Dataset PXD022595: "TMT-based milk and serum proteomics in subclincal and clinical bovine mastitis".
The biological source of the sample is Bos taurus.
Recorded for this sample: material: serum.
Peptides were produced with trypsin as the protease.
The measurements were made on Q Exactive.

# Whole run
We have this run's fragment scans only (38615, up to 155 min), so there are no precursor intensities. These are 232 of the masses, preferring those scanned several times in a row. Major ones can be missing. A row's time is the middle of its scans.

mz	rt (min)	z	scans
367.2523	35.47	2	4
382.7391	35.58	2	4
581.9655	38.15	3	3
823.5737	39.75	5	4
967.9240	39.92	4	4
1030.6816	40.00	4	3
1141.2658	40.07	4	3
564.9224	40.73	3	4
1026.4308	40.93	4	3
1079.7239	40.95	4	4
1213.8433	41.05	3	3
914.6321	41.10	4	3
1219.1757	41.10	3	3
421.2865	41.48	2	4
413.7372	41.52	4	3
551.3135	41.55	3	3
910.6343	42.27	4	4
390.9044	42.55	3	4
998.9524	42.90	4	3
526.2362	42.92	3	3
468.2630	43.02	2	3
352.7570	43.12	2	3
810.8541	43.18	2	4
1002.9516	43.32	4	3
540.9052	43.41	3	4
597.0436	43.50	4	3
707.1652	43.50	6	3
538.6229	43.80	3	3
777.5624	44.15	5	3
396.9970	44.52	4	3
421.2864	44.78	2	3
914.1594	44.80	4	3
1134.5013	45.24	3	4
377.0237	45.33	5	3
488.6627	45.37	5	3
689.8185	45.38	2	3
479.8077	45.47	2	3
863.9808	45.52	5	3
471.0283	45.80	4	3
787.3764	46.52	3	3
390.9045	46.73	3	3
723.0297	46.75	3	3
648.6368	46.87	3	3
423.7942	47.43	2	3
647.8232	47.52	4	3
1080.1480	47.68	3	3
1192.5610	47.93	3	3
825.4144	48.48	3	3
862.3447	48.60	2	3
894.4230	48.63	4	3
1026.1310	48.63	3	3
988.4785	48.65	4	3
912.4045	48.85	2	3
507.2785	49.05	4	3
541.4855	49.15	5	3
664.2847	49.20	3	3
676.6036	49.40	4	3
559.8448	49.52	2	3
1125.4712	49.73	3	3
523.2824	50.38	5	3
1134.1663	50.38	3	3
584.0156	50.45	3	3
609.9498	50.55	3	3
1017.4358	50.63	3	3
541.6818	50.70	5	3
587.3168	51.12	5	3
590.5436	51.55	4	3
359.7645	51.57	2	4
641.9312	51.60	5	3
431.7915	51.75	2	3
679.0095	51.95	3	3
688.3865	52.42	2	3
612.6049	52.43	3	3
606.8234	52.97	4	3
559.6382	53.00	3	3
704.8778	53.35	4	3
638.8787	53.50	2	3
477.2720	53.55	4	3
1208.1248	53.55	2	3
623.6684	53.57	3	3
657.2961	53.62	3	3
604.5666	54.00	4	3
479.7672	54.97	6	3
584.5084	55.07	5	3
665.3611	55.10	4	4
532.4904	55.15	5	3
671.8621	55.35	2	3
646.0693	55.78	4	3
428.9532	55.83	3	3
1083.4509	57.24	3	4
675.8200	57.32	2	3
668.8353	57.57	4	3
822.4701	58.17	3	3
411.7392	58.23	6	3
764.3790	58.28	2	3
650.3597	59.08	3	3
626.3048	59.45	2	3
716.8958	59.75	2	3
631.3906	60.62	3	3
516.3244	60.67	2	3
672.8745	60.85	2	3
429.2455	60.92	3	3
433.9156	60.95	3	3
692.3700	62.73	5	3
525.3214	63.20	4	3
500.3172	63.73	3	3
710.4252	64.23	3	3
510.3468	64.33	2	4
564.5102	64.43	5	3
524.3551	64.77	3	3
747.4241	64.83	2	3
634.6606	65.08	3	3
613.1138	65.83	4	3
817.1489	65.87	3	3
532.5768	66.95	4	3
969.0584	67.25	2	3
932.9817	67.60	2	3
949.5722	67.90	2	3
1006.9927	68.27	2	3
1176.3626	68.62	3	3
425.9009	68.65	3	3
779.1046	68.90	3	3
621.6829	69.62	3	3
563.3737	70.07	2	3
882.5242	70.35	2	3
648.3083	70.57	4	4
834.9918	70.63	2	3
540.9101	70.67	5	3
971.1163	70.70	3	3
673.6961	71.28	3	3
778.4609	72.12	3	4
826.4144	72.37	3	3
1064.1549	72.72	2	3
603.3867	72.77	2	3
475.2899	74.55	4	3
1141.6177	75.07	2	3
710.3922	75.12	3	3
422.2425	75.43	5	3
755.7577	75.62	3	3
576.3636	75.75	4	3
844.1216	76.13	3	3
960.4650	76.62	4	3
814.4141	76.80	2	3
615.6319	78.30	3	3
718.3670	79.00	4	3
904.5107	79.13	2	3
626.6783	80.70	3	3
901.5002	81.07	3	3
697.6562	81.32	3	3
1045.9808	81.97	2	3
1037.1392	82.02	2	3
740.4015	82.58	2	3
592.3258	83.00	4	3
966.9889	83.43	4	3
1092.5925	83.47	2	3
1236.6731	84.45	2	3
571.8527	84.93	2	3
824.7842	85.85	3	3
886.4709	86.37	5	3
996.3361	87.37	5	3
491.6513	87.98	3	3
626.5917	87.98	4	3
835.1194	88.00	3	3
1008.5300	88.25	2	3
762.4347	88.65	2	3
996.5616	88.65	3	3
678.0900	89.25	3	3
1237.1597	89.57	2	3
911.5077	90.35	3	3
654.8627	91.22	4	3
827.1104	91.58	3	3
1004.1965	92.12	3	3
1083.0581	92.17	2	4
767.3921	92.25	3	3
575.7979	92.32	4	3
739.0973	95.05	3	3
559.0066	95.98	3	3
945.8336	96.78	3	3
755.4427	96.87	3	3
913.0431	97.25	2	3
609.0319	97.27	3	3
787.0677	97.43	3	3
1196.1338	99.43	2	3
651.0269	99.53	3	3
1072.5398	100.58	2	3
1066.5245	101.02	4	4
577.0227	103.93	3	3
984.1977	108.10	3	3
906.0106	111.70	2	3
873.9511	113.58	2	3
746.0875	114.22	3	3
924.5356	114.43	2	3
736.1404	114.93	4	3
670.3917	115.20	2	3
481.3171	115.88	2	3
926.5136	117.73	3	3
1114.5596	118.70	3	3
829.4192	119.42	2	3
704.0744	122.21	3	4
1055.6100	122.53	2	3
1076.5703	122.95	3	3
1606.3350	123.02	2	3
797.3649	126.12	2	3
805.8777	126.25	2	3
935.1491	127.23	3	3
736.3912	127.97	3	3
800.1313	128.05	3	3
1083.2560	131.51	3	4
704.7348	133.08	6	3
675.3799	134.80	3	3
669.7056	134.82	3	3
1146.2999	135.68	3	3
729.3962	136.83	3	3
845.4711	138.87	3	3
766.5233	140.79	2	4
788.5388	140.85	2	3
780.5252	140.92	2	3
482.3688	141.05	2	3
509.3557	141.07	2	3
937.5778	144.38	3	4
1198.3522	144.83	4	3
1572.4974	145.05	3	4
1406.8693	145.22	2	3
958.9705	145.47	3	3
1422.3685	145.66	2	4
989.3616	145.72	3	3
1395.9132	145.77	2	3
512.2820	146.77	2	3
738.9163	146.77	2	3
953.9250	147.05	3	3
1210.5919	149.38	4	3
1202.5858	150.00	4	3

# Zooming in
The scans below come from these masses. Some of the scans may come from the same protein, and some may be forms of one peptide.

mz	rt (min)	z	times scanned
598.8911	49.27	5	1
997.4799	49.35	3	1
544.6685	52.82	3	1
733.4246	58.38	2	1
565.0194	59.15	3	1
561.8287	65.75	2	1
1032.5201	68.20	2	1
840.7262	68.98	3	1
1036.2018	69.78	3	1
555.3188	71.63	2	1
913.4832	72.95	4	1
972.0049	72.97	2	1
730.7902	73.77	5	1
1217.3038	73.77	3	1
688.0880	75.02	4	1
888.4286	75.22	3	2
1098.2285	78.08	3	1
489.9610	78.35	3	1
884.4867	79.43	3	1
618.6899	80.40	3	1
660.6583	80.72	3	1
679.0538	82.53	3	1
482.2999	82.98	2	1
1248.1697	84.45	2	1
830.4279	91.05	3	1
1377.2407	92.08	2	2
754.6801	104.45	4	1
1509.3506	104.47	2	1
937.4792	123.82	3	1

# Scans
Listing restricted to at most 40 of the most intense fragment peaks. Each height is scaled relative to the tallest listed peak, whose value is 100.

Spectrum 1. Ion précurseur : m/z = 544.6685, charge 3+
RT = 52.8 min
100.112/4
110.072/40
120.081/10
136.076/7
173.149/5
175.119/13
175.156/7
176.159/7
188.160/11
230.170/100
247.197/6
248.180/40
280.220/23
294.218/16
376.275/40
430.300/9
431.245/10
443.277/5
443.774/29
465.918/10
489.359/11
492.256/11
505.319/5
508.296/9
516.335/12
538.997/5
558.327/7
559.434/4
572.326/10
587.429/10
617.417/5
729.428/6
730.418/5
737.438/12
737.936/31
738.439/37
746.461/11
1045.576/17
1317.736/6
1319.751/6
Ranking:
1. [TMT6plex]-K[TMT6plex]PSDEQLK[TMT6plex] (99%)
From: IGK protein (IGK, B0JYP6)
Peak identities: 230.170 (tag ion); 294.218 (b(1)++); 376.275 (y(1)); 431.245 (y(5)++); 443.774 (b(4)++); 489.359 (y(2)); 508.296 (b(5)++); 538.997 (precursor-NH3+++); 559.434 (a(1)); 572.326 (b(6)++); 587.429 (b(1)); 617.417 (y(3)); 729.428 (y(4)-NH3); 746.461 (y(4)); 1045.576 (y(7))

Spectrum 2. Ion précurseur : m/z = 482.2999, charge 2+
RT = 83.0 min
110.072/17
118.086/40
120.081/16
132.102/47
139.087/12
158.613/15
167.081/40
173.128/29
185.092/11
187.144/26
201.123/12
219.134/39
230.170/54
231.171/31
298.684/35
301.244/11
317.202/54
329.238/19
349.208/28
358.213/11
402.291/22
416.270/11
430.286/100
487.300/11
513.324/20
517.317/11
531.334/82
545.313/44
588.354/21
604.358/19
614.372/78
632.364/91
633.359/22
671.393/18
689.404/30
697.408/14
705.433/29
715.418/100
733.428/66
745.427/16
Ranking:
1. [TMT6plex]-SLTTTLV (98%)
From: IGK protein (IGK, B0JYP6)
Peak identities: 118.086 (y(1)); 230.170 (tag ion); 231.171 (y(2)); 317.202 (b(1)); 402.291 (a(2)); 430.286 (b(2)); 513.324 (b(3)-H2O); 531.334 (b(3)); 614.372 (b(4)-H2O); 705.433 (a(5)); 715.418 (b(5)-H2O); 733.428 (b(5))

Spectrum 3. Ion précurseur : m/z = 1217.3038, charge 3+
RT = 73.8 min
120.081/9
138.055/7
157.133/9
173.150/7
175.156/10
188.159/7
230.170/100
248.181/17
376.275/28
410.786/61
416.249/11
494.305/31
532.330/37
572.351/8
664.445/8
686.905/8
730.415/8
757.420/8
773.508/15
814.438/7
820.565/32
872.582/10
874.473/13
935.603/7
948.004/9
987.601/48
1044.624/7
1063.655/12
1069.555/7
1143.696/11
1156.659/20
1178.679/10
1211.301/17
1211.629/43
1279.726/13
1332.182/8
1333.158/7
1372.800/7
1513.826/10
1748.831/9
Ranking:
1. [TMT6plex]-WK[TMT6plex]VDGVTQSSSNFQNSFTDQDSK[TMT6plex]K[TMT6plex] (90%)
From: IGK protein (IGK, B0JYP6)
Peak identities: 120.081 (immonium F); 230.170 (tag ion); 376.275 (y(1)); 410.786 (y(3)++); 416.249 (b(1)); 494.305 (b(4)++); 532.330 (y(5)++); 572.351 (b(6)++); 686.905 (b(8)++); 730.415 (b(9)++); 757.420 (y(9)++); 773.508 (b(2)); 814.438 (y(10)++); 820.565 (y(3)); 872.582 (b(3)); 874.473 (b(12)++); 948.004 (b(13)++); 987.601 (b(4)); 1044.624 (b(5)); 1063.655 (y(5)); 1143.696 (b(6)); 1178.679 (y(6)); 1211.301 (precursor-H2O+++); 1211.629 (precursor-NH3+++); 1279.726 (y(7)); 1372.800 (b(8)); 1513.826 (y(9))

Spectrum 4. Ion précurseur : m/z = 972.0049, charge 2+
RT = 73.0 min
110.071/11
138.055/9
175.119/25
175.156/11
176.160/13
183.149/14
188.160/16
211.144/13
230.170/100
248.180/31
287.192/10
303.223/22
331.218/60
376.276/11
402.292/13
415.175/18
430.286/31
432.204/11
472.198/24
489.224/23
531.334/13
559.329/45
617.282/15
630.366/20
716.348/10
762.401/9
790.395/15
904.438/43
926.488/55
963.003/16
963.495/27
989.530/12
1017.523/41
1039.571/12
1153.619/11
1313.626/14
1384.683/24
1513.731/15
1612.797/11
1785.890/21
Ranking:
1. [TMT6plex]-TVEAC[Carbamidomethyl]NLPIVQGPC[Carbamidomethyl]R (99%)
From: Protein AMBP (AMBP, P00978)
Peak identities: 175.119 (y(1)); 183.149 (internal-LP-CO); 211.144 (internal-LP); 230.170 (tag ion); 303.223 (a(1)); 331.218 (b(1)); 402.292 (a(2)); 415.175 (y(3)-NH3); 430.286 (b(2)); 432.204 (y(3)); 472.198 (y(4)-NH3); 489.224 (y(4)); 531.334 (a(3)); 559.329 (b(3)); 617.282 (y(5)); 630.366 (b(4)); 716.348 (y(6)); 762.401 (a(5)); 790.395 (b(5)); 904.438 (b(6)); 926.488 (y(8)); 963.003 (precursor-H2O++); 963.495 (precursor-NH3++); 989.530 (a(7)); 1017.523 (b(7)); 1039.571 (y(9)); 1153.619 (y(10)); 1384.683 (y(12)); 1513.731 (y(13)); 1612.797 (y(14))

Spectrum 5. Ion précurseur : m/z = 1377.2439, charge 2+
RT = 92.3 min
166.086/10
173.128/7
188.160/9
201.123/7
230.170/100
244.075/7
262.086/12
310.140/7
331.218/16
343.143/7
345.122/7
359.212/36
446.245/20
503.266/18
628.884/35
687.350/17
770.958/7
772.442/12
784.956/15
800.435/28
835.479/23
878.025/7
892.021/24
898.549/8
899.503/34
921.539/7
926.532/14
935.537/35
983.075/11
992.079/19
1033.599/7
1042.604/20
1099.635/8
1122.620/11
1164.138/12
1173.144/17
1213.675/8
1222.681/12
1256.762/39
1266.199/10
Ranking:
1. [TMT6plex]-ESGPSLVK[TMT6plex]PSQTLSLTC[Carbamidomethyl]TVSGF (99%)
From: Ig-like domain-containing protein (LOC104968484, G3N188)
Peak identities: 166.086 (y(1)); 173.128 (internal-SL-CO); 201.123 (internal-SL); 230.170 (tag ion); 244.075 (internal-TC[Carbamidomethyl]-H2O); 262.086 (internal-TC[Carbamidomethyl]); 310.140 (y(3)); 331.218 (a(1)); 359.212 (b(1)); 446.245 (b(2)); 503.266 (b(3)); 687.350 (b(5)); 772.442 (a(6)); 784.956 (b(11)++); 800.435 (b(6)); 835.479 (b(12)++); 892.021 (b(13)++); 899.503 (b(7)); 926.532 (b(14)-H2O++); 935.537 (b(14)++); 983.075 (b(15)-H2O++); 992.079 (b(15)++); 1033.599 (b(16)-H2O++); 1042.604 (b(16)++); 1122.620 (b(17)++); 1164.138 (b(18)-H2O++); 1173.144 (b(18)++); 1213.675 (b(19)-H2O++); 1222.681 (b(19)++); 1256.762 (b(8)); 1266.199 (b(20)++)

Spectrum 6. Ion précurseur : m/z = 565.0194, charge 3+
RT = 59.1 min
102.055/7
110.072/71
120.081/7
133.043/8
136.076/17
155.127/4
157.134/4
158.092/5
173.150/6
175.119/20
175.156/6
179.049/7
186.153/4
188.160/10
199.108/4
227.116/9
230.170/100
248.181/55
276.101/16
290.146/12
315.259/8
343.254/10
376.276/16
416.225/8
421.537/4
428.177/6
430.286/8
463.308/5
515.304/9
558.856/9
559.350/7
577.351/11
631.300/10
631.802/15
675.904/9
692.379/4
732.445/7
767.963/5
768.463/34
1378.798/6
Ranking:
1. [TMT6plex]-LSITK[TMT6plex]DNSK[TMT6plex] (99%)
From: Ig-like domain-containing protein (LOC104968484, G3N188)
Peak identities: 230.170 (tag ion); 315.259 (a(1)); 343.254 (b(1)); 376.276 (y(1)); 430.286 (b(2)); 463.308 (y(2)); 558.856 (b(6)++); 559.350 (precursor-NH3+++); 577.351 (y(3)); 675.904 (y(8)++); 692.379 (y(4))

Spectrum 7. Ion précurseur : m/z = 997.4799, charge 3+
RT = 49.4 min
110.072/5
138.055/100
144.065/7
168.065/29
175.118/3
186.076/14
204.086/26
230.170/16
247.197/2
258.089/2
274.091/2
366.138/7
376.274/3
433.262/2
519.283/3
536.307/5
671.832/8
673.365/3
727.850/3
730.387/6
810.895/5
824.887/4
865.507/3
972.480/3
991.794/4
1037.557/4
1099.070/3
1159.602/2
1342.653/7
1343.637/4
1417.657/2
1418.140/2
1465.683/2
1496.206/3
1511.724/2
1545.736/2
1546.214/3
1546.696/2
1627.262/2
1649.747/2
Ranking:
1. [TMT6plex]-YK[TMT6plex]DGDQC[Carbamidomethyl]EGHPC[Carbamidomethyl]LNQGHC[Carbamidomethyl]K[TMT6plex] (99%)
From: Coagulation factor X (F10, P00743)
Peak identities: 110.072 (immonium H); 230.170 (tag ion); 376.274 (y(1)); 433.262 (b(3)++); 519.283 (b(5)++); 536.307 (y(2)); 671.832 (y(9)++); 673.365 (y(3)); 727.850 (b(8)++); 730.387 (y(4)); 824.887 (b(10)++); 865.507 (b(3)); 972.480 (y(6)); 991.794 (precursor-NH3+++); 1037.557 (b(5)); 1342.653 (y(9)); 1511.724 (b(9))

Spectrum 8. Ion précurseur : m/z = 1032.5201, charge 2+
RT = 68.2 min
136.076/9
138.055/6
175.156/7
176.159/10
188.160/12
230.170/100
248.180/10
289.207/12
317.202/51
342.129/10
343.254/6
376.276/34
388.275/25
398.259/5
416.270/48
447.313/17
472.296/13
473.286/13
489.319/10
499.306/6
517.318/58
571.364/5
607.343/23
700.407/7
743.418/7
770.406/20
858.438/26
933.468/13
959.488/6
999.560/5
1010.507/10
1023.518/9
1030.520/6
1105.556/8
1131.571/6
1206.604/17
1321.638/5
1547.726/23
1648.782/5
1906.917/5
Ranking:
1. [TMT6plex]-SVTPEDTATYYC[Carbamidomethyl]AK[TMT6plex] (99%)
From: Ig-like domain-containing protein (LOC104968484, G3N188)
Peak identities: 136.076 (immonium Y); 230.170 (tag ion); 289.207 (a(1)); 317.202 (b(1)); 342.129 (internal-PED); 376.276 (y(1)); 388.275 (a(2)); 398.259 (b(2)-H2O); 416.270 (b(2)); 447.313 (y(2)); 489.319 (a(3)); 499.306 (b(3)-H2O); 517.318 (b(3)); 607.343 (y(3)); 743.418 (b(5)); 770.406 (y(4)); 858.438 (b(6)); 933.468 (y(5)); 959.488 (b(7)); 1023.518 (precursor-H2O++); 1030.520 (b(8)); 1105.556 (y(7)); 1131.571 (b(9)); 1206.604 (y(8)); 1321.638 (y(9)); 1547.726 (y(11)); 1648.782 (y(12))

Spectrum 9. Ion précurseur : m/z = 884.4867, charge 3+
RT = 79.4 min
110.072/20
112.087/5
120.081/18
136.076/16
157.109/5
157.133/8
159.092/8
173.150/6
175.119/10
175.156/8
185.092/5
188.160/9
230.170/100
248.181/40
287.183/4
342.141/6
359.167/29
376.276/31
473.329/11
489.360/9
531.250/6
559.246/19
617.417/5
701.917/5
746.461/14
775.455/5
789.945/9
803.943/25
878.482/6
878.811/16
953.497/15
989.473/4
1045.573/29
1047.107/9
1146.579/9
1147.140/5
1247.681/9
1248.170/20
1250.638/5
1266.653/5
Relative to scan 1, the neutral mass is about 1019.45 Da heavier. The peaks in common include scan 1's y(1), y(2), y(3), y(4) and y(7). Moved by the same mass, divided by the ion's charge: that scan's b(1)++ to 803.943 (b(12)++ here), b(4)++ to 953.497 (b(15)++ here).
Ranking:
1. RSDAEPSVFLFK[TMT6plex]PSDEQLK[TMT6plex] (99%)
From: IGK protein (IGK, B0JYP6)
Peak identities: 112.087 (immonium R-NH3); 120.081 (immonium F); 185.092 (internal-PS); 230.170 (tag ion); 342.141 (b(3)-NH3); 359.167 (b(3)); 376.276 (y(1)); 489.360 (y(2)); 531.250 (a(5)); 559.246 (b(5)); 617.417 (y(3)); 701.917 (y(8)++); 746.461 (y(4)); 775.455 (y(9)++); 803.943 (b(12)++); 878.482 (precursor-H2O+++); 878.811 (precursor-NH3+++); 953.497 (b(15)++); 989.473 (b(9)); 1045.573 (y(7)); 1047.107 (y(14)++); 1147.140 (y(16)++); 1248.170 (y(18)++)

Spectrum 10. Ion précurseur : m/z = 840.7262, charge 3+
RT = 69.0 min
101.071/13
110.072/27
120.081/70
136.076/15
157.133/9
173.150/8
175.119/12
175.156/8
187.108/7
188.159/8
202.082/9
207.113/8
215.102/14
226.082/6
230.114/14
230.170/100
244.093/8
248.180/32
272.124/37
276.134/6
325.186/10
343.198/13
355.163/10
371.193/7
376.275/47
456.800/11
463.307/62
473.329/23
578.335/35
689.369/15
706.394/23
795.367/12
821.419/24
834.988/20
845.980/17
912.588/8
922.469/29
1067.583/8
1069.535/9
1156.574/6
Ranking:
1. VDGVTQSSSNFQNSFTDQDSK[TMT6plex] (99%)
From: IGK protein (IGK, B0JYP6)
Peak identities: 101.071 (immonium Q); 120.081 (immonium F); 187.108 (a(2)); 202.082 (internal-SN); 215.102 (b(2)); 230.114 (internal-TQ); 230.170 (tag ion); 244.093 (internal-DQ); 272.124 (b(3)); 276.134 (internal-FQ); 343.198 (a(4)); 371.193 (b(4)); 376.275 (y(1)); 463.307 (y(2)); 578.335 (y(3)); 689.369 (y(4)-NH3); 706.394 (y(4)); 821.419 (y(5)); 922.469 (y(6)); 1069.535 (y(7)); 1156.574 (y(8))

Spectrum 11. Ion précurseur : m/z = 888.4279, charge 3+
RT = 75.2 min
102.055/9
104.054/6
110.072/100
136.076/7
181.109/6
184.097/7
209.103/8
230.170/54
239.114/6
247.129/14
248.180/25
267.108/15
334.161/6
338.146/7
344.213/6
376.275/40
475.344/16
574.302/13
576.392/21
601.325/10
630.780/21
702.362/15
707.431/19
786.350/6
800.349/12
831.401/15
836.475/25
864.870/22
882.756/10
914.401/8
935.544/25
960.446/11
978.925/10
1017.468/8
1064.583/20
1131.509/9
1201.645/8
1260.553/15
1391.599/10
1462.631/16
Ranking:
1. [TMT6plex]-NTEQEEGNEMAHEVEMTVK[TMT6plex] (99%)
From: Coagulation factor X (F10, P00743)
Peak identities: 102.055 (immonium E); 104.054 (immonium M); 110.072 (immonium H); 181.109 (internal-AH-CO); 209.103 (internal-AH); 230.170 (tag ion); 239.114 (internal-HE-CO); 267.108 (internal-HE); 338.146 (internal-AHE); 344.213 (b(1)); 376.275 (y(1)); 475.344 (y(2)); 574.302 (b(3)); 576.392 (y(3)); 601.325 (y(8)++); 702.362 (b(4)); 707.431 (y(4)); 800.349 (b(12)++); 831.401 (b(5)); 836.475 (y(5)); 864.870 (b(13)++); 882.756 (precursor-NH3+++); 914.401 (b(14)++); 935.544 (y(6)); 960.446 (b(6)); 978.925 (b(15)++); 1017.468 (b(7)); 1064.583 (y(7)); 1131.509 (b(8)); 1201.645 (y(8)); 1260.553 (b(9)); 1391.599 (b(10)); 1462.631 (b(11))

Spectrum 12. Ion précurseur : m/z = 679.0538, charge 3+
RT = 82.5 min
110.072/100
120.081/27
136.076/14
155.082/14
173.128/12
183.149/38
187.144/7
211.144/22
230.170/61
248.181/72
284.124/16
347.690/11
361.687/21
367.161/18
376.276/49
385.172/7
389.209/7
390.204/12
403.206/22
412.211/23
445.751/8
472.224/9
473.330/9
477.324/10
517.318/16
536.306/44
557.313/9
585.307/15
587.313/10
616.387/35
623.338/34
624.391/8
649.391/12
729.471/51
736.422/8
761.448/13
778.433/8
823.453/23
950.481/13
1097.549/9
Ranking:
1. [TMT6plex]-SLSVIPGETVSISC[Carbamidomethyl]K[TMT6plex] (99%)
From: IGK protein (IGK, B0JYP6)
Peak identities: 230.170 (tag ion); 284.124 (internal-PGE); 376.276 (y(1)); 385.172 (internal-PGET); 517.318 (b(3)); 536.306 (y(2)); 616.387 (b(4)); 623.338 (y(3)); 729.471 (b(5)); 736.422 (y(4)); 823.453 (y(5))

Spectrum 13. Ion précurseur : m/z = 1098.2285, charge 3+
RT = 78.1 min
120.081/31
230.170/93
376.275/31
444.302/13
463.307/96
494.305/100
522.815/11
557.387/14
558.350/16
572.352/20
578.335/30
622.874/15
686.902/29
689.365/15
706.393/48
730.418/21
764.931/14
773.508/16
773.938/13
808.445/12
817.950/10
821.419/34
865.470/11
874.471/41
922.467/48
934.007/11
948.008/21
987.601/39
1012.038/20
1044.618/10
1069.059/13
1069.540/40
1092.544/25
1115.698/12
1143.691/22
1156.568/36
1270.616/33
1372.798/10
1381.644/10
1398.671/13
Against scan 3, this peptide measures about 357.23 Da lighter. The peaks in common include scan 3's b(6), b(6)++, b(8), b(8)++, b(9)++, b(12)++, b(13)++ and y(1).
Ranking:
1. [TMT6plex]-WK[TMT6plex]VDGVTQSSSNFQNSFTDQDSK[TMT6plex] (95%)
From: IGK protein (IGK, B0JYP6)
Peak identities: 120.081 (immonium F); 230.170 (tag ion); 376.275 (y(1)); 463.307 (y(2)); 494.305 (b(4)++); 522.815 (b(5)++); 572.352 (b(6)++); 578.335 (y(3)); 622.874 (b(7)++); 686.902 (b(8)++); 689.365 (y(4)-NH3); 706.393 (y(4)); 730.418 (b(9)++); 764.931 (b(10)-H2O++); 773.508 (b(2)); 773.938 (b(10)++); 808.445 (b(11)-H2O++); 821.419 (y(5)); 865.470 (b(12)-H2O++); 874.471 (b(12)++); 922.467 (y(6)); 948.008 (b(13)++); 987.601 (b(4)); 1012.038 (b(14)++); 1044.618 (b(5)); 1069.059 (b(15)++); 1069.540 (y(7)); 1092.544 (precursor-NH3+++); 1115.698 (a(6)); 1143.691 (b(6)); 1156.568 (y(8)); 1270.616 (y(9)); 1372.798 (b(8)); 1381.644 (y(10)-NH3); 1398.671 (y(10))

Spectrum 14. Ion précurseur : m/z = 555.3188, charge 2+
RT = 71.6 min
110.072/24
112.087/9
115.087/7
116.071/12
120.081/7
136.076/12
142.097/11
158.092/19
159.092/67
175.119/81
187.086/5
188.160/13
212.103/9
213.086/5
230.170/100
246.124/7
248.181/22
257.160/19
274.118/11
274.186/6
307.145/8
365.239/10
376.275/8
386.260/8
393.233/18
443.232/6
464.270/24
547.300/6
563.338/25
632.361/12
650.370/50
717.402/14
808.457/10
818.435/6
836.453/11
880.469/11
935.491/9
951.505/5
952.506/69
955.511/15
Ranking:
1. [TMT6plex]-YAVSWVR (99%)
From: Ig-like domain-containing protein (LOC104968484, G3N188)
Peak identities: 112.087 (immonium R-NH3); 136.076 (immonium Y); 158.092 (y(1)-NH3); 159.092 (immonium W); 175.119 (y(1)); 230.170 (tag ion); 246.124 (internal-SW-CO); 257.160 (y(2)-NH3); 274.118 (internal-SW); 274.186 (y(2)); 365.239 (a(1)); 393.233 (b(1)); 464.270 (b(2)); 547.300 (y(4)); 563.338 (b(3)); 632.361 (b(4)-H2O); 650.370 (b(4)); 717.402 (y(6)); 808.457 (a(5)); 818.435 (b(5)-H2O); 836.453 (b(5))

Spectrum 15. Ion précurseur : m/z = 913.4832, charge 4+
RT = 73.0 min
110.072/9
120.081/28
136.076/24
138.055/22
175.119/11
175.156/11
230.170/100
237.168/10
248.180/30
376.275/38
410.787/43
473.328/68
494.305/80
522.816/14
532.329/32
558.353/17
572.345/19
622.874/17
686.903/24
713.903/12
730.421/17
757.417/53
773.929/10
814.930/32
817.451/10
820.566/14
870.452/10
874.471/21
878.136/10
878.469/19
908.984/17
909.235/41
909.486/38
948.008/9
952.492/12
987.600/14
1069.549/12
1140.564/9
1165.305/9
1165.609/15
Relative to scan 3, the neutral mass is about 1.01 Da heavier. Shared peaks include that scan's b(9)++, b(12)++, b(13)++, y(1), y(3), y(3)++, y(5)++ and y(9)++. Moved by the same mass, divided by the ion's charge: that scan's y(10)++ to 814.930.
Ranking:
1. [TMT6plex]-WK[TMT6plex]VDGVTQSSSNFQN[Deamidated]SFTDQDSK[TMT6plex]K[TMT6plex] (95%)
From: IGK protein (IGK, B0JYP6)
Peak identities: 120.081 (immonium F); 230.170 (tag ion); 376.275 (y(1)); 410.787 (y(3)++); 494.305 (b(4)++); 522.816 (b(5)++); 532.329 (y(5)++); 572.345 (b(6)++); 622.874 (b(7)++); 686.903 (b(8)++); 713.903 (y(8)++); 730.421 (b(9)++); 757.417 (y(9)++); 773.929 (b(10)++); 814.930 (y(10)++); 817.451 (b(11)++); 820.566 (y(3)); 870.452 (y(11)-NH3++); 874.471 (b(12)++); 908.984 (precursor-H2O++++); 909.235 (precursor-NH3++++); 909.486 (precursor-NH3++++ isotope); 948.008 (b(13)++); 952.492 (y(12)++); 987.600 (b(4)); 1069.549 (b(15)++)

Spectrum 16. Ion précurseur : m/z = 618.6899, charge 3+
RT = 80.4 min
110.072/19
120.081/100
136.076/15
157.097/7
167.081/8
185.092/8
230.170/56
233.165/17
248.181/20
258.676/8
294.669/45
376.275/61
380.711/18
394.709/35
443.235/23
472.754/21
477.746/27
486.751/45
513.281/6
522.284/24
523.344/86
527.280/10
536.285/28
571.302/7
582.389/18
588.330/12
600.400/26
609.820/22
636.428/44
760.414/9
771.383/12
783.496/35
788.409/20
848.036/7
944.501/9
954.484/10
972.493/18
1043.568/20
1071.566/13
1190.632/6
Ranking:
1. [TMT6plex]-RSDAEPSVFLFK[TMT6plex] (99%)
From: IGK protein (IGK, B0JYP6)
Peak identities: 120.081 (immonium F); 157.097 (internal-PS-CO); 167.081 (internal-PS-H2O); 185.092 (internal-PS); 230.170 (tag ion); 294.669 (b(3)++); 376.275 (y(1)); 394.709 (b(5)++); 443.235 (b(6)++); 477.746 (b(7)-H2O++); 486.751 (b(7)++); 523.344 (y(2)); 527.280 (b(8)-H2O++); 536.285 (b(8)++); 571.302 (b(3)-NH3); 588.330 (b(3)); 609.820 (b(9)++); 636.428 (y(3)); 760.414 (a(5)); 771.383 (b(5)-NH3); 783.496 (y(4)); 788.409 (b(5)); 944.501 (a(7)); 954.484 (b(7)-H2O); 972.493 (b(7)); 1043.568 (a(8)); 1071.566 (b(8))

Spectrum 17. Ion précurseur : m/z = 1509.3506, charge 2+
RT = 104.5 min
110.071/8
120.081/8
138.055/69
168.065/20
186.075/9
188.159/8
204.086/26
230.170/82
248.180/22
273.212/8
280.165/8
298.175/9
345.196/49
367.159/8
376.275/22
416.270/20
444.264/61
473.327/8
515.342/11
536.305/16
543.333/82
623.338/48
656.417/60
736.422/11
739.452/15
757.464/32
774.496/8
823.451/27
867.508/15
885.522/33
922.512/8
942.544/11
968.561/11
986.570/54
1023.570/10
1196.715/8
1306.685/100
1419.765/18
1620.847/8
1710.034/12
Ranking:
1. [TMT6plex]-DVVLTQTPLSLSIIPGEMASISC[Carbamidomethyl]K[TMT6plex] (90%)
From: a variant or close relative of IGK protein (IGK, B0JYP6)
Peak identities: 230.170 (tag ion); 280.165 (internal-PLS-H2O); 298.175 (internal-PLS); 345.196 (b(1)); 376.275 (y(1)); 416.270 (a(2)); 444.264 (b(2)); 515.342 (a(3)); 536.305 (y(2)); 543.333 (b(3)); 623.338 (y(3)); 656.417 (b(4)); 736.422 (y(4)); 739.452 (b(5)-H2O); 757.464 (b(5)); 823.451 (y(5)); 867.508 (b(6)-H2O); 885.522 (b(6)); 968.561 (b(7)-H2O); 986.570 (b(7)); 1196.715 (b(9)); 1710.034 (b(14))

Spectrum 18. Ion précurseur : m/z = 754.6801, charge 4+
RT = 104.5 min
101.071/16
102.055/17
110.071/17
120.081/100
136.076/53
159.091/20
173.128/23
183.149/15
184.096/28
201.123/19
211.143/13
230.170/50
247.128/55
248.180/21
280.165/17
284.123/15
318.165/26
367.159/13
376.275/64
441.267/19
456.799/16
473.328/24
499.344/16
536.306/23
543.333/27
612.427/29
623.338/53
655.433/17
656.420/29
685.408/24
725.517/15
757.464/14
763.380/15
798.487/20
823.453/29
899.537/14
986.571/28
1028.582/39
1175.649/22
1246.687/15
Ranking:
1. [TMT6plex]-DVVLTQTPLSLSVIPGETVTISC[Carbamidomethyl]K[TMT6plex] (90%)
From: a variant or close relative of IGK protein (IGK, B0JYP6)
Peak identities: 101.071 (immonium Q); 102.055 (immonium E); 230.170 (tag ion); 284.123 (internal-PGE); 376.275 (y(1)); 536.306 (y(2)); 543.333 (b(3)); 623.338 (y(3)); 656.420 (b(4)); 757.464 (b(5)); 986.571 (b(7))

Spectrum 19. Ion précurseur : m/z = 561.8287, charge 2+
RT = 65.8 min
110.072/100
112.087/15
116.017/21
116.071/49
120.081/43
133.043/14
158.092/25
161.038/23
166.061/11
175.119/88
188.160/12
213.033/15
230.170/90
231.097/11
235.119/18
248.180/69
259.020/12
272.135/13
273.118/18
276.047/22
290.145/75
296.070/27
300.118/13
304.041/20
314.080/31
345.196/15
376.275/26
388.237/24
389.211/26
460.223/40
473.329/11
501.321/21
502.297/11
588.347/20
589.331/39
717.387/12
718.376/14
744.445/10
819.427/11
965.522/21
Ranking:
1. [TMT6plex]-TGIVSGFGR (99%)
From: Coagulation factor X (F10, P00743)
Peak identities: 112.087 (immonium R-NH3); 120.081 (immonium F); 158.092 (y(1)-NH3); 175.119 (y(1)); 230.170 (tag ion); 388.237 (b(2)); 473.329 (a(3)); 501.321 (b(3)); 718.376 (y(7)-NH3); 744.445 (b(6))

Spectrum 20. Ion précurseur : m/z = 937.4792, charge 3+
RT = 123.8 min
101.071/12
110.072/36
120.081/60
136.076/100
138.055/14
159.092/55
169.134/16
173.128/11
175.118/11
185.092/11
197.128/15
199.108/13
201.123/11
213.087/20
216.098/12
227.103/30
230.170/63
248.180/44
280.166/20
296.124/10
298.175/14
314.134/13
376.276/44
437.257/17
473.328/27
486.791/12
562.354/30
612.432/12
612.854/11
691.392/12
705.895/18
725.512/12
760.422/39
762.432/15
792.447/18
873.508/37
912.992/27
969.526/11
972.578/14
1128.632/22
Ranking: unknown

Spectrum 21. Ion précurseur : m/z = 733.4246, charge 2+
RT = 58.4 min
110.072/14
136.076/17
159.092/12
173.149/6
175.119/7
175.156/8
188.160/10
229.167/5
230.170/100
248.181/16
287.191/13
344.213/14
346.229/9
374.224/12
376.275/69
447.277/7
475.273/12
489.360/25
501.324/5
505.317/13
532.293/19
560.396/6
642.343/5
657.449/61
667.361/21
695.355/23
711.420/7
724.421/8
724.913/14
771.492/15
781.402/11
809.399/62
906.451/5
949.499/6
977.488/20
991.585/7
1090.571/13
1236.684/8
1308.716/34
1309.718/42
Ranking:
1. [TMT6plex]-GSTGYNPALK[TMT6plex] (99%)
From: Ig-like domain-containing protein (LOC104968484, G3N188)
Peak identities: 136.076 (immonium Y); 230.170 (tag ion); 287.191 (b(1)); 346.229 (a(2)); 374.224 (b(2)); 376.275 (y(1)); 447.277 (a(3)); 475.273 (b(3)); 489.360 (y(2)); 532.293 (b(4)); 560.396 (y(3)); 657.449 (y(4)); 667.361 (a(5)); 695.355 (b(5)); 724.421 (precursor-H2O++); 724.913 (precursor-NH3++); 771.492 (y(5)); 781.402 (a(6)); 809.399 (b(6)); 906.451 (b(7)); 949.499 (a(8)); 977.488 (b(8)); 991.585 (y(7)); 1090.571 (b(9))

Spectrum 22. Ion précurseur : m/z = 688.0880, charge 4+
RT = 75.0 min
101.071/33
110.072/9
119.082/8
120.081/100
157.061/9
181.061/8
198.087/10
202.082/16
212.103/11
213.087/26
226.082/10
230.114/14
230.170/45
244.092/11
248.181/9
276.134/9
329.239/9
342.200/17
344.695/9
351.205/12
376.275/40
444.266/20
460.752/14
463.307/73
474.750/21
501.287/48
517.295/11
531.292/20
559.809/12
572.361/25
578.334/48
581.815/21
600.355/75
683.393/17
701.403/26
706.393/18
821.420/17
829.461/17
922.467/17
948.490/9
Relative to scan 10, this peptide measures about 229.17 Da heavier. Recurring here: scan 10's y(1), y(2), y(3), y(4), y(5) and y(6). Shifted by that mass: that scan's b(2) to 444.266, b(3) to 501.287, b(4) to 600.355.
Ranking:
1. [TMT6plex]-VDGVTQSSSNFQNSFTDQDSK[TMT6plex] (99%)
From: IGK protein (IGK, B0JYP6)
Peak identities: 101.071 (immonium Q); 120.081 (immonium F); 202.082 (internal-SN); 212.103 (internal-TQ-H2O); 230.114 (internal-TQ); 230.170 (tag ion); 244.092 (internal-DQ); 276.134 (internal-FQ); 329.239 (b(1)); 344.695 (y(4)-H2O++); 376.275 (y(1)); 444.266 (b(2)); 463.307 (y(2)); 501.287 (b(3)); 572.361 (a(4)); 578.334 (y(3)); 600.355 (b(4)); 683.393 (b(5)-H2O); 701.403 (b(5)); 706.393 (y(4)); 821.420 (y(5)); 829.461 (b(6)); 922.467 (y(6))

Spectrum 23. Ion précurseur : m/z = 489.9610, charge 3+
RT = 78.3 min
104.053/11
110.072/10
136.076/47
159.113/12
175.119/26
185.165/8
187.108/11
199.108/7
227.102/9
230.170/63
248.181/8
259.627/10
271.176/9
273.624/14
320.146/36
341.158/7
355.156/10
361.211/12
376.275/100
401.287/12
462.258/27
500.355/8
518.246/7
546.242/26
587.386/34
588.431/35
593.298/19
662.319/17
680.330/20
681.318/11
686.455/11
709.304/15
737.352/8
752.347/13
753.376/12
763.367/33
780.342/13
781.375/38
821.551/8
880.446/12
Ranking:
1. [TMT6plex]-MTMSTVVLK[TMT6plex] (99%)
From: a variant or close relative of Protein AMBP (AMBP, P00978)
Peak identities: 104.053 (immonium M); 230.170 (tag ion); 361.211 (b(1)); 376.275 (y(1)); 462.258 (b(2)); 588.431 (y(3)); 593.298 (b(3)); 662.319 (b(4)-H2O); 680.330 (b(4)); 763.367 (b(5)-H2O); 781.375 (b(5)); 880.446 (b(6))

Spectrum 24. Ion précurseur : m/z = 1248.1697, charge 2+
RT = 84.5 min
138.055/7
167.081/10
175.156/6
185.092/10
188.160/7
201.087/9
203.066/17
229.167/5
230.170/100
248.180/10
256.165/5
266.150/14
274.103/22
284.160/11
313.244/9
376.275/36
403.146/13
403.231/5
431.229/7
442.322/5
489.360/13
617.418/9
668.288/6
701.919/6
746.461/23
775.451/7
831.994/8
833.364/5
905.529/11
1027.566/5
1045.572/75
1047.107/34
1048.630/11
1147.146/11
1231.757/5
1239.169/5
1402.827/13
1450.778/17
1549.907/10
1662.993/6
Relative to scan 9, the neutral mass is about 156.11 Da lighter. The peaks in common include that scan's y(1), y(2), y(3), y(4), y(7), y(9)++, y(14)++ and y(16)++. Shifted by that mass: that scan's b(9) to 833.364 (b(8) here).
Ranking:
1. SDAEPSVFLFK[TMT6plex]PSDEQLK[TMT6plex] (99%)
From: IGK protein (IGK, B0JYP6)
Peak identities: 167.081 (internal-PS-H2O); 185.092 (internal-PS); 201.087 (internal-AE); 203.066 (b(2)); 230.170 (tag ion); 266.150 (internal-PSV-H2O); 274.103 (b(3)); 284.160 (internal-PSV); 376.275 (y(1)); 403.146 (b(4)); 431.229 (internal-PSVF); 489.360 (y(2)); 617.418 (y(3)); 668.288 (b(7)-H2O); 746.461 (y(4)); 775.451 (y(9)++); 831.994 (y(10)++); 833.364 (b(8)); 905.529 (y(11)++); 1027.566 (y(7)-H2O); 1045.572 (y(7)); 1047.107 (y(14)++); 1147.146 (y(16)++); 1239.169 (precursor-H2O++); 1402.827 (y(8)); 1450.778 (b(11)); 1549.907 (y(9)); 1662.993 (y(10))

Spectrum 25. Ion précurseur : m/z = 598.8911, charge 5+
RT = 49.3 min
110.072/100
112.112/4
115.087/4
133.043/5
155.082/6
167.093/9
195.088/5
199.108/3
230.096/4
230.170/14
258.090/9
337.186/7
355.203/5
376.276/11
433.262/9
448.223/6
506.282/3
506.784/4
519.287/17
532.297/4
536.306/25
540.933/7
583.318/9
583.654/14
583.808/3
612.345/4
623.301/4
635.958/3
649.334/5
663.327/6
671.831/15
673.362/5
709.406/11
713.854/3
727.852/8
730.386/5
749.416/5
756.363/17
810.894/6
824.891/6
Same neutral mass as scan 7, in a different charge state and at about the same time. Recurring here: scan 7's b(5)++, b(8)++, b(10)++, y(1), y(2), y(3), y(4) and y(9)++.
Ranking:
1. [TMT6plex]-YK[TMT6plex]DGDQC[Carbamidomethyl]EGHPC[Carbamidomethyl]LNQGHC[Carbamidomethyl]K[TMT6plex] (99%)
From: Coagulation factor X (F10, P00743)
Peak identities: 110.072 (immonium H); 133.043 (immonium C(cam)); 167.093 (internal-GH-CO); 195.088 (internal-GH); 230.096 (internal-PC[Carbamidomethyl]-CO); 230.170 (tag ion); 258.090 (internal-PC[Carbamidomethyl]); 337.186 (y(3)++); 376.276 (y(1)); 433.262 (b(3)++); 448.223 (y(9)+++); 519.287 (b(5)++); 536.306 (y(2)); 583.318 (b(6)++); 623.301 (y(8)++); 635.958 (b(12)+++); 663.327 (b(7)++); 671.831 (y(9)++); 673.362 (y(3)); 727.852 (b(8)++); 730.386 (y(4)); 756.363 (b(9)++); 824.891 (b(10)++)

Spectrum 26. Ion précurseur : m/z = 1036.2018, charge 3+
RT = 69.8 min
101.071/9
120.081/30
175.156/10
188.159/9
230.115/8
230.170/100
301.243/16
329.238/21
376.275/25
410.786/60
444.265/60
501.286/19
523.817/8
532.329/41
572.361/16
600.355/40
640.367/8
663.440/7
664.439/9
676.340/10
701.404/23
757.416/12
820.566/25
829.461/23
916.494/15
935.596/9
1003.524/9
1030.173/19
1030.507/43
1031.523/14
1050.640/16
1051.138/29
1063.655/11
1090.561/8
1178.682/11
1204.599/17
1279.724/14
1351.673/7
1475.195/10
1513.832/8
Against scan 22, this peptide measures about 357.26 Da heavier. Recurring here: that scan's b(1), b(2), b(3), b(4), b(5), b(6) and y(1). Moved by the same mass: that scan's y(2) to 820.566 (y(3) here), y(3) to 935.596 (y(4) here), y(4) to 1063.655 (y(5) here), y(5) to 1178.682 (y(6) here), y(6) to 1279.724 (y(7) here).
Ranking:
1. [TMT6plex]-VDGVTQSSSNFQNSFTDQDSK[TMT6plex]K[TMT6plex] (99%)
From: IGK protein (IGK, B0JYP6)
Peak identities: 101.071 (immonium Q); 120.081 (immonium F); 230.115 (internal-TQ); 230.170 (tag ion); 301.243 (a(1)); 329.238 (b(1)); 376.275 (y(1)); 410.786 (y(3)++); 444.265 (b(2)); 501.286 (b(3)); 523.817 (y(5)-NH3++); 532.329 (y(5)++); 572.361 (a(4)); 600.355 (b(4)); 640.367 (y(7)++); 701.404 (b(5)); 757.416 (y(9)++); 820.566 (y(3)); 829.461 (b(6)); 916.494 (b(7)); 935.596 (y(4)); 1003.524 (b(8)); 1063.655 (y(5)); 1090.561 (b(9)); 1178.682 (y(6)); 1204.599 (b(10)); 1279.724 (y(7)); 1351.673 (b(11)); 1513.832 (y(9))

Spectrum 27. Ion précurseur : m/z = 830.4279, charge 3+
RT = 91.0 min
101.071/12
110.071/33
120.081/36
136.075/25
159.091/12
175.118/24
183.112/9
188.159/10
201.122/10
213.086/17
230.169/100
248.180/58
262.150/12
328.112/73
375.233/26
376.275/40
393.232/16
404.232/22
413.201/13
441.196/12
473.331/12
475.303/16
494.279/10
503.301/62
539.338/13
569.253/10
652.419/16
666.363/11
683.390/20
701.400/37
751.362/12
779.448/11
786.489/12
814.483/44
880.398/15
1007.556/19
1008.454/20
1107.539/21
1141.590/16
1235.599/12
Ranking:
1. [TMT6plex]-SSVPTLPDDIQVQENFDLSR (99%)
From: Protein AMBP (AMBP, P00978)
Peak identities: 101.071 (immonium Q); 120.081 (immonium F); 175.118 (y(1)); 183.112 (internal-LS-H2O); 201.122 (internal-LS); 213.086 (internal-PD); 230.169 (tag ion); 262.150 (y(2)); 328.112 (internal-PDD); 375.233 (y(3)); 404.232 (b(2)); 441.196 (internal-LPDD); 475.303 (a(3)); 503.301 (b(3)); 569.253 (internal-PDDIQ); 683.390 (b(5)-H2O); 701.400 (b(5)); 786.489 (a(6)); 814.483 (b(6)); 1107.539 (y(9)); 1141.590 (b(9)); 1235.599 (y(10))

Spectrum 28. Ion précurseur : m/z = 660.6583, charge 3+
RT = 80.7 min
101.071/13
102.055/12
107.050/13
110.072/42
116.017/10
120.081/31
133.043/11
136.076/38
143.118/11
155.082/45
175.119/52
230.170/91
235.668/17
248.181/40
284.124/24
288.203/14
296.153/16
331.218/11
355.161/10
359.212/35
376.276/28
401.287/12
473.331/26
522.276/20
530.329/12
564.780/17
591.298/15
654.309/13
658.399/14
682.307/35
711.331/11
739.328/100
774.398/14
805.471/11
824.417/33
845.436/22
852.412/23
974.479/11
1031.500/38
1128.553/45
Ranking:
1. [TMT6plex]-EYC[Carbamidomethyl]GIPGEADEELLR (99%)
From: Protein AMBP (AMBP, P00978)
Peak identities: 102.055 (immonium E); 133.043 (immonium C(cam)); 136.076 (immonium Y); 155.082 (internal-PG); 175.119 (y(1)); 230.170 (tag ion); 284.124 (internal-PGE); 288.203 (y(2)); 331.218 (a(1)); 355.161 (internal-PGEA); 359.212 (b(1)); 401.287 (y(3)); 522.276 (b(2)); 530.329 (y(4)); 564.780 (y(10)++); 654.309 (a(3)); 682.307 (b(3)); 711.331 (a(4)); 739.328 (b(4)); 774.398 (y(6)); 824.417 (a(5)); 845.436 (y(7)); 852.412 (b(5)); 974.479 (y(8)); 1031.500 (y(9)); 1128.553 (y(10))

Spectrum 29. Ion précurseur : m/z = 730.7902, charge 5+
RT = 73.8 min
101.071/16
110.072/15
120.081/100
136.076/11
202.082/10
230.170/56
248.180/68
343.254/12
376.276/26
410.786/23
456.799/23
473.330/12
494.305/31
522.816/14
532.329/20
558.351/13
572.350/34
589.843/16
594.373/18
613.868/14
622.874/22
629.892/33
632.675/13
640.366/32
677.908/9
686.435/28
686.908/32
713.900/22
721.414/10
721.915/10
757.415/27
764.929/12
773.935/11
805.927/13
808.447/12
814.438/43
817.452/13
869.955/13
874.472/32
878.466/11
The same neutral mass as scan 3, at another charge and at about the same time. Recurring here: that scan's b(6)++, b(8)++, b(12)++, y(1), y(3)++, y(5)++, y(9)++ and y(10)++.
Ranking:
1. [TMT6plex]-WK[TMT6plex]VDGVTQSSSNFQNSFTDQDSK[TMT6plex]K[TMT6plex] (99%)
From: IGK protein (IGK, B0JYP6)
Peak identities: 101.071 (immonium Q); 120.081 (immonium F); 202.082 (internal-SN); 230.170 (tag ion); 376.276 (y(1)); 410.786 (y(3)++); 494.305 (b(4)++); 522.816 (b(5)++); 532.329 (y(5)++); 572.350 (b(6)++); 589.843 (y(6)++); 613.868 (b(7)-H2O++); 622.874 (b(7)++); 640.366 (y(7)++); 686.908 (b(8)++); 713.900 (y(8)++); 721.414 (b(9)-H2O++); 721.915 (b(9)-H2O++ isotope); 757.415 (y(9)++); 764.929 (b(10)-H2O++); 773.935 (b(10)++); 805.927 (y(10)-NH3++); 808.447 (b(11)-H2O++); 814.438 (y(10)++); 817.452 (b(11)++); 869.955 (y(11)-NH3++); 874.472 (b(12)++); 878.466 (y(11)++)

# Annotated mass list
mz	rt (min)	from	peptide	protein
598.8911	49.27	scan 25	[TMT6plex]-YK[TMT6plex]DGDQC[Carbamidomethyl]EGHPC[Carbamidomethyl]LNQGHC[Carbamidomethyl]K[TMT6plex]	F10
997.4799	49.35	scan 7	[TMT6plex]-YK[TMT6plex]DGDQC[Carbamidomethyl]EGHPC[Carbamidomethyl]LNQGHC[Carbamidomethyl]K[TMT6plex]	F10
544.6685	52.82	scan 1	[TMT6plex]-K[TMT6plex]PSDEQLK[TMT6plex]	IGK
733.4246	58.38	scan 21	[TMT6plex]-GSTGYNPALK[TMT6plex]	Ig-like domain-containing protein (G3N188)
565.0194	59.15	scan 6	[TMT6plex]-LSITK[TMT6plex]DNSK[TMT6plex]	Ig-like domain-containing protein (G3N188)
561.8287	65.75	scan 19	[TMT6plex]-TGIVSGFGR	F10
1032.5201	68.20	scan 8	[TMT6plex]-SVTPEDTATYYC[Carbamidomethyl]AK[TMT6plex]	Ig-like domain-containing protein (G3N188)
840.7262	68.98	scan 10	VDGVTQSSSNFQNSFTDQDSK[TMT6plex]	IGK
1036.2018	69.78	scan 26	[TMT6plex]-VDGVTQSSSNFQNSFTDQDSK[TMT6plex]K[TMT6plex]	IGK
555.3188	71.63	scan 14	[TMT6plex]-YAVSWVR	Ig-like domain-containing protein (G3N188)
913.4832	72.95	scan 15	[TMT6plex]-WK[TMT6plex]VDGVTQSSSNFQN[Deamidated]SFTDQDSK[TMT6plex]K[TMT6plex]	IGK
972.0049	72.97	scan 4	[TMT6plex]-TVEAC[Carbamidomethyl]NLPIVQGPC[Carbamidomethyl]R	AMBP
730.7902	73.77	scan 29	[TMT6plex]-WK[TMT6plex]VDGVTQSSSNFQNSFTDQDSK[TMT6plex]K[TMT6plex]	IGK
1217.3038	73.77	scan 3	[TMT6plex]-WK[TMT6plex]VDGVTQSSSNFQNSFTDQDSK[TMT6plex]K[TMT6plex]	IGK
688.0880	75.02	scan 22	[TMT6plex]-VDGVTQSSSNFQNSFTDQDSK[TMT6plex]	IGK
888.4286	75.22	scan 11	[TMT6plex]-NTEQEEGNEMAHEVEMTVK[TMT6plex]	F10
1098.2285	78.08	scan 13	[TMT6plex]-WK[TMT6plex]VDGVTQSSSNFQNSFTDQDSK[TMT6plex]	IGK
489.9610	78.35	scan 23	[TMT6plex]-MTMSTVVLK[TMT6plex]	a variant or close relative of AMBP
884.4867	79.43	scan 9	RSDAEPSVFLFK[TMT6plex]PSDEQLK[TMT6plex]	IGK
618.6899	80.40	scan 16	[TMT6plex]-RSDAEPSVFLFK[TMT6plex]	IGK
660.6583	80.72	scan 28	[TMT6plex]-EYC[Carbamidomethyl]GIPGEADEELLR	AMBP
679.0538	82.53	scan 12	[TMT6plex]-SLSVIPGETVSISC[Carbamidomethyl]K[TMT6plex]	IGK
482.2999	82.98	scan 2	[TMT6plex]-SLTTTLV	IGK
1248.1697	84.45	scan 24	SDAEPSVFLFK[TMT6plex]PSDEQLK[TMT6plex]	IGK
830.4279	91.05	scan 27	[TMT6plex]-SSVPTLPDDIQVQENFDLSR	AMBP
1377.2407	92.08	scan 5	[TMT6plex]-ESGPSLVK[TMT6plex]PSQTLSLTC[Carbamidomethyl]TVSGF	Ig-like domain-containing protein (G3N188)
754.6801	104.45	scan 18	[TMT6plex]-DVVLTQTPLSLSVIPGETVTISC[Carbamidomethyl]K[TMT6plex]	a variant or close relative of IGK
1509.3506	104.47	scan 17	[TMT6plex]-DVVLTQTPLSLSIIPGEMASISC[Carbamidomethyl]K[TMT6plex]	a variant or close relative of IGK
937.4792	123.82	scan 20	unknown	-

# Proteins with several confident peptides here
- Scans 1, 2, 3, 9, 10, 12, 13, 15, 16, 17, 18, 22, 24, 26 and 29: 12 peptides of IGK protein (IGK, B0JYP6) or of its close relatives.
- Scans 4, 23, 27 and 28: 4 peptides of Protein AMBP (AMBP, P00978) or of its close relatives.
- Scans 5, 6, 8, 14 and 21: 5 peptides of Ig-like domain-containing protein (LOC104968484, G3N188). These scans cover residues 25-46, 51-57, 74-83, 86-94 and 103-116 of its 216 residues.
- Scans 7, 11, 19 and 25: 3 peptides of Coagulation factor X (F10, P00743). These scans cover residues 84-102, 291-309 and 357-365 of its 492 residues.